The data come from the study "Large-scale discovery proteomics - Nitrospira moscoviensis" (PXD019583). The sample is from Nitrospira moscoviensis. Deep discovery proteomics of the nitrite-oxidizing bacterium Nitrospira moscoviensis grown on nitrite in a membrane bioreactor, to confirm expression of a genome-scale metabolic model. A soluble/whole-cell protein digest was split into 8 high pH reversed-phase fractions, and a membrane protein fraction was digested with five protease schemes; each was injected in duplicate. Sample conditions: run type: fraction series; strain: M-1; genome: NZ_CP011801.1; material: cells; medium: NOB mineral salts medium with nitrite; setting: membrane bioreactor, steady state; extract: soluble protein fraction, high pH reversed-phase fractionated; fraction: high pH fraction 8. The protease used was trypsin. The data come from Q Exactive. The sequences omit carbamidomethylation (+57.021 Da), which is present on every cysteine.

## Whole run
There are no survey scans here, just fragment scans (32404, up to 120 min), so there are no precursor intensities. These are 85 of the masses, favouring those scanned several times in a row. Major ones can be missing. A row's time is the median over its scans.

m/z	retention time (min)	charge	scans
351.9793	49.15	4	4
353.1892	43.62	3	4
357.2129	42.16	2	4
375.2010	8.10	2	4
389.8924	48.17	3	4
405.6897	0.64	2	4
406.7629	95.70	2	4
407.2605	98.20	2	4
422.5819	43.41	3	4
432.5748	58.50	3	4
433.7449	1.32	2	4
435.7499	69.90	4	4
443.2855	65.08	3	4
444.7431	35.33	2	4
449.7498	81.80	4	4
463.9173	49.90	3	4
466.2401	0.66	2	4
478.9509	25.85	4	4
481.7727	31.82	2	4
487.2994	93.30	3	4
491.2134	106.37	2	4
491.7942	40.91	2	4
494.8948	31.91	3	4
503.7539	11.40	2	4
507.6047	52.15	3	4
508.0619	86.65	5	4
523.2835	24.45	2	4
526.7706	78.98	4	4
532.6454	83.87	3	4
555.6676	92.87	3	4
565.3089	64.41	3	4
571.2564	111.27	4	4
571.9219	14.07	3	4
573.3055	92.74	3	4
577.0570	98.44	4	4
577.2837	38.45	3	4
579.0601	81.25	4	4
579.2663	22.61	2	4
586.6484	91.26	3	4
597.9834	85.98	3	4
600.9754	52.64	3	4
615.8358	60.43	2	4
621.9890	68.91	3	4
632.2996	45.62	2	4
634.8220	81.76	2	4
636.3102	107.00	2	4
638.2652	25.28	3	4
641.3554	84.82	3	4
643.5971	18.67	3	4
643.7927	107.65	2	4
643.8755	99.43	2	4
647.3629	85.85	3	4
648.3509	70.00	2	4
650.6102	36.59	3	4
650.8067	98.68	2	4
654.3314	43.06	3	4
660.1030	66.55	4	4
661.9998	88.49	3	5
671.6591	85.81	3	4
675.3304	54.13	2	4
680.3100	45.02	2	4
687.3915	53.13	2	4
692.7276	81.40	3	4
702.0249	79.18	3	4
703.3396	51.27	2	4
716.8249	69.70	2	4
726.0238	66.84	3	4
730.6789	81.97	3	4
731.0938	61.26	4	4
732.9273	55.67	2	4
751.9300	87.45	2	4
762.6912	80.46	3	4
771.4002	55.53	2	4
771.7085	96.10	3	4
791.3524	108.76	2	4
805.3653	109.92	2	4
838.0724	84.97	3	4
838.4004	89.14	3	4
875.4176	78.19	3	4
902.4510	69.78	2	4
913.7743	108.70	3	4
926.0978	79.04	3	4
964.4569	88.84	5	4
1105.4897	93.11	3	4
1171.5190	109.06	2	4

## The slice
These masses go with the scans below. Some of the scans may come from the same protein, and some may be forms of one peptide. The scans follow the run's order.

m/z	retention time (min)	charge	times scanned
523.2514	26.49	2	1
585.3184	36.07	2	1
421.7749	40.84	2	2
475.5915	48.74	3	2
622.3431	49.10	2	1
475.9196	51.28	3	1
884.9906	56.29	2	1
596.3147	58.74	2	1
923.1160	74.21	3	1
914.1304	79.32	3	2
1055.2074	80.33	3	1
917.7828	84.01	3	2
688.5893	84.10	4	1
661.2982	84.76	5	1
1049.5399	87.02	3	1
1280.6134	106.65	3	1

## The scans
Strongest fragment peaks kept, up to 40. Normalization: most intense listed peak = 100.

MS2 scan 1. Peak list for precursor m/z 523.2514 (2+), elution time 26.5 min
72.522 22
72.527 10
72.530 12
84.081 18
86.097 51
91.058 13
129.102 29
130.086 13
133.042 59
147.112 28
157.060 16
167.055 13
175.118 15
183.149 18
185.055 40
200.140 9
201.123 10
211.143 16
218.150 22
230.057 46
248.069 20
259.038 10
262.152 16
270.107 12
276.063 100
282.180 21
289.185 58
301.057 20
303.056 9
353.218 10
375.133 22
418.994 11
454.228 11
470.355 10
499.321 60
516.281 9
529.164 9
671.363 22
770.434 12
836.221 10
Putative peptide: CDVGDPIAAK [0.99]
Marked peaks: 84.081 [immonium K-NH3]; 86.097 [immonium L/I]; 129.102 [y1-H2O]; 130.086 [y1-NH3]; 133.042 [a1]; 147.112 [y1]; 183.149 [internal PI-CO]; 200.140 [y2-H2O]; 201.123 [y2-NH3]; 211.143 [internal PI]; 218.150 [y2]; 248.069 [a2]; 270.107 [internal GDP]; 276.063 [b2]; 282.180 [internal PIA]; 289.185 [y3]; 353.218 [internal PIAA]; 375.133 [b3]; 499.321 [y5]; 529.164 [b5-H2O]; 671.363 [y7]; 770.434 [y8]

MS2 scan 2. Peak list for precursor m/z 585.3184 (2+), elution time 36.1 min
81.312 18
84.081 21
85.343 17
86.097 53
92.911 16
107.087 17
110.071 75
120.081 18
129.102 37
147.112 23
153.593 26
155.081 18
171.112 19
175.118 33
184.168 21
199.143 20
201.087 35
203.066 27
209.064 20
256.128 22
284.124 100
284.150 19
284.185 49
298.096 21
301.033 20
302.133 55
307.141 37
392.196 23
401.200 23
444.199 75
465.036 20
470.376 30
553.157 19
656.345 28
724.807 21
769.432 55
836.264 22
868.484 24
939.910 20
Putative peptide: DSVVLLVHCK [0.99]
Marked peaks: 84.081 [immonium K-NH3]; 86.097 [immonium L/I]; 110.071 [immonium H]; 129.102 [y1-H2O]; 147.112 [y1]; 199.143 [internal VV]; 203.066 [b2]; 284.124 [b3-H2O]; 298.096 [internal HC]; 302.133 [b3]; 307.141 [y2]; 401.200 [b4]; 444.199 [y3]; 656.345 [y5]; 769.432 [y6]

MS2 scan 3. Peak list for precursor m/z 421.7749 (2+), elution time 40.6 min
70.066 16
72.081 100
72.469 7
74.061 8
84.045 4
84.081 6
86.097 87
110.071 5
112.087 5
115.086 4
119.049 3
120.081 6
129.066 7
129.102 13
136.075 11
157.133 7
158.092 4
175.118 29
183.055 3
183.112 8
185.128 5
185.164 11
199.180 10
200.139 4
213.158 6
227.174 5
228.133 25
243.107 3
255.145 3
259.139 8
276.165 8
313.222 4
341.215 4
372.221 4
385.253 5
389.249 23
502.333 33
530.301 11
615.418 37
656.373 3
Putative peptide: AGVLILTR [0.99]
Marked peaks: 72.081 [immonium V]; 74.061 [immonium T]; 86.097 [immonium L/I]; 112.087 [immonium R-NH3]; 129.066 [b2]; 158.092 [y1-NH3]; 175.118 [y1]; 185.164 [internal VL-CO]; 199.180 [internal LI-CO]; 200.139 [a3]; 213.158 [internal VL]; 227.174 [internal LI]; 228.133 [b3]; 259.139 [y2-NH3]; 276.165 [y2]; 313.222 [a4]; 341.215 [b4]; 372.221 [y3-NH3]; 389.249 [y3]; 502.333 [y4]; 615.418 [y5]

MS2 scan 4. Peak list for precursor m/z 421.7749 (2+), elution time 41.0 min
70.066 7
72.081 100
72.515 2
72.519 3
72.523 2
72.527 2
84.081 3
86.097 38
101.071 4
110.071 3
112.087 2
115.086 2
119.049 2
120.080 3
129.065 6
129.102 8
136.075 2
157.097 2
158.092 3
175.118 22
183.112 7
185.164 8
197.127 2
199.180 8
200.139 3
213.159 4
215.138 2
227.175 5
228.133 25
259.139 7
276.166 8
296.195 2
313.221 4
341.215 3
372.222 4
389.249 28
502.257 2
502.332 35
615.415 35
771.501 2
Same precursor as scan 3 and at about the same time. Shared peaks include scan 3's b2, b3, b4, y1, y2, y3, y4 and y5.
Putative peptide: AGVLILTR [0.99]
Marked peaks: 72.081 [immonium V]; 86.097 [immonium L/I]; 101.071 [a2]; 112.087 [immonium R-NH3]; 129.065 [b2]; 129.102 [internal GV-CO]; 157.097 [internal GV]; 158.092 [y1-NH3]; 175.118 [y1]; 185.164 [internal VL-CO]; 197.127 [internal LT-H2O]; 199.180 [internal LI-CO]; 200.139 [a3]; 213.159 [internal VL]; 215.138 [internal LT]; 227.175 [internal LI]; 228.133 [b3]; 259.139 [y2-NH3]; 276.166 [y2]; 313.221 [a4]; 341.215 [b4]; 372.222 [y3-NH3]; 389.249 [y3]; 502.332 [y4]; 615.415 [y5]; 771.501 [y7]

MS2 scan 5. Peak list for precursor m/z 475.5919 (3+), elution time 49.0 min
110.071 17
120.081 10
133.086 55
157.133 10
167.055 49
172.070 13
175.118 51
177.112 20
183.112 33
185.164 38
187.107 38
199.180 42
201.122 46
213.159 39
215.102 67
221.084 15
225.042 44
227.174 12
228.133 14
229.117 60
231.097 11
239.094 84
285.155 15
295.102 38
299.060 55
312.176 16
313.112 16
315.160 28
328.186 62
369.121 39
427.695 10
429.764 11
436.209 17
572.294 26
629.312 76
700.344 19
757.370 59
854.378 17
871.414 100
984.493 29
Putative peptide: IDVLINGAGPYHR [0.99]
Marked peaks: 110.071 [immonium H]; 172.070 [internal NG]; 175.118 [y1]; 185.164 [internal VL-CO]; 187.107 [internal DV-CO]; 199.180 [internal LI-CO]; 201.122 [a2]; 213.159 [internal VL]; 215.102 [internal DV]; 227.174 [internal LI]; 228.133 [internal IN]; 229.117 [b2]; 285.155 [internal ING]; 312.176 [y2]; 315.160 [y5++]; 328.186 [b3]; 427.695 [y8-NH3++]; 436.209 [y8++]; 572.294 [y4]; 629.312 [y5]; 700.344 [y6]; 757.370 [y7]; 854.378 [y8-NH3]; 871.414 [y8]; 984.493 [y9]

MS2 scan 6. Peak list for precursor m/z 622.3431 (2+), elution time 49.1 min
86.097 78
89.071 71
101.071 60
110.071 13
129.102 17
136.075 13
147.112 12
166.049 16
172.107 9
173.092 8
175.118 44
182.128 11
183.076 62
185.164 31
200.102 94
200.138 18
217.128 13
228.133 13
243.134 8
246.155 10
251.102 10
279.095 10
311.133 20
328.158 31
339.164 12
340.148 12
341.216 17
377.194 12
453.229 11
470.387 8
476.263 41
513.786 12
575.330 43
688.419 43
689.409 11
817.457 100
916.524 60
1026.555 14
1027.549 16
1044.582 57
Putative peptide: AQQVELVVMAR [0.99]
Marked peaks: 86.097 [immonium L/I]; 101.071 [immonium Q]; 172.107 [a2]; 175.118 [y1]; 183.076 [b2-NH3]; 200.102 [b2]; 200.138 [internal QV-CO]; 228.133 [internal QV]; 243.134 [internal EL]; 246.155 [y2]; 311.133 [b3-NH3]; 328.158 [b3]; 377.194 [y3]; 476.263 [y4]; 513.786 [y9-H2O++]; 575.330 [y5]; 688.419 [y6]; 817.457 [y7]; 916.524 [y8]; 1027.549 [y9-NH3]; 1044.582 [y9]

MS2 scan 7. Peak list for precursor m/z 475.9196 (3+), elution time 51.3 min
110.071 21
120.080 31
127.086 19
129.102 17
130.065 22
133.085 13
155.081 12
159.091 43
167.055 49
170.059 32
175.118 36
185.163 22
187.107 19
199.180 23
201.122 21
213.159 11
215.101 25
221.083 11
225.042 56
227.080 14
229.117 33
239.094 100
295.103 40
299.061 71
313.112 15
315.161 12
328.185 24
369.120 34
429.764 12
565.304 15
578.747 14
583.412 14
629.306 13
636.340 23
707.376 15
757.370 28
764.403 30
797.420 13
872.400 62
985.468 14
Relative to scan 5, this peptide measures about 0.98 Da heavier. Recurring here: scan 5's b2, b3, y1, y5, y5++ and y7. Shifted by that mass: that scan's y8 to 872.400, y9 to 985.468.
Putative peptide: IDVLIN[+0.9840]GAGPYHR [0.99]
Marked peaks: 110.071 [immonium H]; 175.118 [y1]; 201.122 [a2]; 229.117 [b2]; 315.161 [y5++]; 328.185 [b3]; 629.306 [y5]; 757.370 [y7]; 797.420 [b8]; 872.400 [y8]; 985.468 [y9]

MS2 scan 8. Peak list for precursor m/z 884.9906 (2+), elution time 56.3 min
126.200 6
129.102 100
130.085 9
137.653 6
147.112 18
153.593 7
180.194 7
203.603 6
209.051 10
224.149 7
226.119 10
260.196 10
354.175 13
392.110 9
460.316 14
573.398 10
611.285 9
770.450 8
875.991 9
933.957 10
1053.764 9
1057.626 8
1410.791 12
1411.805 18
Putative peptide: ETKPQQEQQVLSLLK [0.90]
Marked peaks: 129.102 [y1-H2O]; 130.085 [y1-NH3]; 147.112 [y1]; 260.196 [y2]; 354.175 [internal PQQ]; 460.316 [y4]; 573.398 [y5]; 875.991 [precursor-H2O++]; 1057.626 [y9]; 1410.791 [y12]; 1411.805 [y12 13C]

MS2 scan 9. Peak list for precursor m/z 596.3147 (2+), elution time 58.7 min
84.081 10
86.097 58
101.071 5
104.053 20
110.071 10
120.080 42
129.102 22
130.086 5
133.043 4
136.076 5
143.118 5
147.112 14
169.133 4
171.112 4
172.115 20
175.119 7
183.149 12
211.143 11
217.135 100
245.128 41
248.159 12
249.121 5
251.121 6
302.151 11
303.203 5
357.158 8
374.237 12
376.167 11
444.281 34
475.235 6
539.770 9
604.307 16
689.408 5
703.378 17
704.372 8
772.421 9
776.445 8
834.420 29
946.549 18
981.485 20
Putative peptide: IPFMVCPVTK [0.99]
Marked peaks: 84.081 [immonium K-NH3]; 86.097 [immonium L/I]; 104.053 [immonium M]; 120.080 [immonium F]; 129.102 [y1-H2O]; 130.086 [y1-NH3]; 133.043 [immonium C(cam)]; 147.112 [y1]; 183.149 [a2]; 211.143 [b2]; 217.135 [internal PF-CO]; 245.128 [internal PF]; 248.159 [y2]; 357.158 [internal VCP]; 376.167 [internal PFM]; 444.281 [y4]; 475.235 [internal PFMV]; 539.770 [y9++]; 604.307 [y5]; 703.378 [y6]; 834.420 [y7]; 981.485 [y8]

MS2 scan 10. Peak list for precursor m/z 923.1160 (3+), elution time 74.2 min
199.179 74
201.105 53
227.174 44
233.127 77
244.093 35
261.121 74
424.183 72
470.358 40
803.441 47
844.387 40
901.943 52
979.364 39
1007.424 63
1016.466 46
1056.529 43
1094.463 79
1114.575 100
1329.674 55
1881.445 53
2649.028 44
Putative peptide: IITFSM[+15.9949]ANADQMVSQPDVTAHYIAK [0.55]; IITFSMANADQM[+15.9949]VSQPDVTAHYIAK [0.05]
The site of the modification is ambiguous.
Marked peaks, assuming the first: 199.179 [a2]; 227.174 [b2]; 803.441 [y7]; 901.943 [y16++]; 1114.575 [y10]; 1329.674 [y12]

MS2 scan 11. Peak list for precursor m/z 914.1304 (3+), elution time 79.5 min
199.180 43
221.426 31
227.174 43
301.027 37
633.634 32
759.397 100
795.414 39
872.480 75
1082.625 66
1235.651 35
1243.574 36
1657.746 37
Putative peptide: IIGATAHYATEDLDEGPIIEQDVIR selected as M+1 [0.60]
Marked peaks: 199.180 [a2]; 227.174 [b2]; 759.397 [y6]; 872.480 [y7]; 1082.625 [y9]; 1243.574 [b12]; 1657.746 [b16]

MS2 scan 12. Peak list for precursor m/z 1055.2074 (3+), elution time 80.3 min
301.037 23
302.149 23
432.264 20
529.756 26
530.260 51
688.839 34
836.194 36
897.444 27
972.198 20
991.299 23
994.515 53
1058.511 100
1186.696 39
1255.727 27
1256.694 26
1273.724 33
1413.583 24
Putative peptide: LLAPHGITVNAVSPGFIDSGSAPPEELAGM[+15.9949]AK selected as M+1 [0.60]
Marked peaks: 302.149 [internal PGF]; 529.756 [y10++]; 530.260 [internal PGFID]; 994.515 [y10-CH4SO]; 1058.511 [y10]; 1186.696 [b12]; 1255.727 [b13-H2O]; 1256.694 [b13-NH3]; 1273.724 [b13]

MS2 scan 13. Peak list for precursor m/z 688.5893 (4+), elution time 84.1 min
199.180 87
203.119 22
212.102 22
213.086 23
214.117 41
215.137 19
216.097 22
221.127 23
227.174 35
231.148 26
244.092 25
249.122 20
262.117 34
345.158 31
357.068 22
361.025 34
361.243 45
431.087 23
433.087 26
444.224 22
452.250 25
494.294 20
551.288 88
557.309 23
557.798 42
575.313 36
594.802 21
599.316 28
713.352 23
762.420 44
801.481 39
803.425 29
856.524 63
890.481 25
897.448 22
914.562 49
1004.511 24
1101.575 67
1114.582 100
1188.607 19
Putative peptide: IITFSMANADQMVSQPDVTAHYIAK [0.60]
Marked peaks: 199.180 [a2]; 227.174 [b2]; 494.294 [y4]; 557.798 [y10++]; 1114.582 [y10]

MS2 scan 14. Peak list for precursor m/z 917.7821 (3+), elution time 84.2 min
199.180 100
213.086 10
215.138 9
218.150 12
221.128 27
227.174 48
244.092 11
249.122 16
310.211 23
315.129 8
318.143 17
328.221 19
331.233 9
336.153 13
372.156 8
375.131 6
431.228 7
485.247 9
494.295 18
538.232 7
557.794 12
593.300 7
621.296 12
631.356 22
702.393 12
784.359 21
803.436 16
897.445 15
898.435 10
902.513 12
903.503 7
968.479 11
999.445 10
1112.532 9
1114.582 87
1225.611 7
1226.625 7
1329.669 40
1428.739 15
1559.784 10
Putative peptide: IITFSMANADQMVSQPDVTAHYIAK [0.99]
Marked peaks: 199.180 [a2]; 213.086 [internal PD]; 215.138 [internal IT]; 218.150 [y2]; 221.128 [internal TF-CO]; 227.174 [b2]; 244.092 [internal DQ]; 249.122 [internal TF]; 310.211 [b3-H2O]; 315.129 [internal ADQ]; 318.143 [internal TFS-H2O]; 328.221 [b3]; 331.233 [y3]; 336.153 [internal TFS]; 375.131 [internal DQM]; 485.247 [internal AHYI]; 494.295 [y4]; 557.794 [y10++]; 621.296 [internal PDVTAH]; 631.356 [y5]; 702.393 [y6]; 803.436 [y7]; 902.513 [y8]; 1114.582 [y10]; 1225.611 [y11-NH3]; 1226.625 [y11-NH3 13C]; 1329.669 [y12]; 1428.739 [y13]; 1559.784 [y14]

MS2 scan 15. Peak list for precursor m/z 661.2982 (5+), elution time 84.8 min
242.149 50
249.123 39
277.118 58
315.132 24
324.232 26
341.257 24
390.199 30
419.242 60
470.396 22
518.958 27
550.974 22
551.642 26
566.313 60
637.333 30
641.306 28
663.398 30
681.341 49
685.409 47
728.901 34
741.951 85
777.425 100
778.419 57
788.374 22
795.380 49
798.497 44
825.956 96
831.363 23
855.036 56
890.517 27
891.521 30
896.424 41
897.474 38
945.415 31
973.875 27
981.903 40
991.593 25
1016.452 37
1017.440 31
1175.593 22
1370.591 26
Putative peptide: VAGFIHDFGGNILDSDHHTDEETNDFLMR [0.90]
Marked peaks: 419.242 [y3]; 566.313 [y4]; 681.341 [y5]; 795.380 [y6]; 855.036 [y22+++]; 896.424 [y7]; 1370.591 [y11]

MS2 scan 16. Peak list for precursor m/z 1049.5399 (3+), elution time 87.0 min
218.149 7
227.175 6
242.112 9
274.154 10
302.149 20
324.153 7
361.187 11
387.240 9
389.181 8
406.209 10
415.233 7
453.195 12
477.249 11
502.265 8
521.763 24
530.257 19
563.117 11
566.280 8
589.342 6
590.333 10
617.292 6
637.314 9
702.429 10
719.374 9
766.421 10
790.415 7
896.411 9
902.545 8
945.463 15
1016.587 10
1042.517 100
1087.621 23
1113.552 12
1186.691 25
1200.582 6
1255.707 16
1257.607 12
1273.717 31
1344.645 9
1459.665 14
Putative peptide: LLAPHGITVNAVSPGFIDSGSAPPEELAGMAK [0.99]
Marked peaks: 218.149 [y2]; 227.175 [b2]; 242.112 [internal SPG]; 302.149 [internal PGF]; 324.153 [internal PPE]; 389.181 [y4-NH3]; 406.209 [y4]; 415.233 [internal PGFI]; 453.195 [internal PPEE]; 477.249 [y5]; 521.763 [y10++]; 530.257 [internal PGFID]; 566.280 [internal PPEEL]; 589.342 [b6]; 590.333 [y6]; 617.292 [internal PGFIDS]; 637.314 [internal PPEELA]; 702.429 [b7]; 719.374 [y7]; 902.545 [b9]; 945.463 [y9]; 1016.587 [b10]; 1042.517 [y10]; 1087.621 [b11]; 1113.552 [y11]; 1186.691 [b12]; 1200.582 [y12]; 1255.707 [b13-H2O]; 1257.607 [y13]; 1273.717 [b13]; 1344.645 [y14]; 1459.665 [y15]

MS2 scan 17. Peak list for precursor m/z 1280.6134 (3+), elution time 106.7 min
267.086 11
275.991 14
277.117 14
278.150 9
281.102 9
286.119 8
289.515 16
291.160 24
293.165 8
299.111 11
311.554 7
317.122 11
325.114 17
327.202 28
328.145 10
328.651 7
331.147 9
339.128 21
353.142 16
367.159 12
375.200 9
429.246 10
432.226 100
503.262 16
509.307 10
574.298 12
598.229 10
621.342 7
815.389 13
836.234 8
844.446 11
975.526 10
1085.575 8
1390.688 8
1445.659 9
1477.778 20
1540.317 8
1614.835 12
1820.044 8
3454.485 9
Putative peptide: VNLFEETVQGWNEMFDGNLHPIFYLAQAAAPGMK selected as M+2 [0.50]
Marked peaks: 278.150 [y2]; 286.119 [internal PGM]; 327.202 [b3]; 375.200 [internal NLF]; 432.226 [y4]; 503.262 [y5]; 574.298 [y6]; 815.389 [b7-H2O]; 1477.778 [y14]; 1614.835 [y15]

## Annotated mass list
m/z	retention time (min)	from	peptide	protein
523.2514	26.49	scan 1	CDVGDPIAAK	fabG
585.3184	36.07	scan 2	DSVVLLVHCK	purU
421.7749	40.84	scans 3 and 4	AGVLILTR	fabG
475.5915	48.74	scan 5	IDVLINGAGPYHR	fabG
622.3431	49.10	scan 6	AQQVELVVMAR	purU
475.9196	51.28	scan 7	IDVLIN[+0.9840]GAGPYHR	fabG
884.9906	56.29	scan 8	ETKPQQEQQVLSLLK	purU
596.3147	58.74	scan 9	IPFMVCPVTK	purU
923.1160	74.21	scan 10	IITFSM[+15.9949]ANADQMVSQPDVTAHYIAK (uncertain)	fabG, if the peptide is right
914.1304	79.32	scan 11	IIGATAHYATEDLDEGPIIEQDVIR selected as M+1 (uncertain)	purU, if the peptide is right
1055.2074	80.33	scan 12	LLAPHGITVNAVSPGFIDSGSAPPEELAGM[+15.9949]AK selected as M+1 (uncertain)	fabG, if the peptide is right
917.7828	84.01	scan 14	IITFSMANADQMVSQPDVTAHYIAK	fabG
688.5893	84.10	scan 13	IITFSMANADQMVSQPDVTAHYIAK (uncertain)	fabG, if the peptide is right
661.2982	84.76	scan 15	VAGFIHDFGGNILDSDHHTDEETNDFLMR	purU
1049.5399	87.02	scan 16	LLAPHGITVNAVSPGFIDSGSAPPEELAGMAK	fabG
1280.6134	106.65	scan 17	VNLFEETVQGWNEMFDGNLHPIFYLAQAAAPGMK selected as M+2 (only a guess)	fabG, if the peptide is right

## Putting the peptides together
- Scans 1, 3, 4, 5, 7, 14 and 16: 5 peptides of 3-oxoacyl-(Acyl-carrier-protein) reductase (fabG, A0A0K2GHN6). These scans cover residues 60-69, 82-94, 135-167 and 172-203 of its 244 residues. Scans 10, 12, 13 and 17 may belong here too.
- Scans 2, 6, 8, 9 and 15: 5 peptides of Formyltetrahydrofolate deformylase (purU, A0A0K2G6V3). These scans cover residues 8-17, 26-54 and 141-176 of its 289 residues. Scan 11 may belong here too.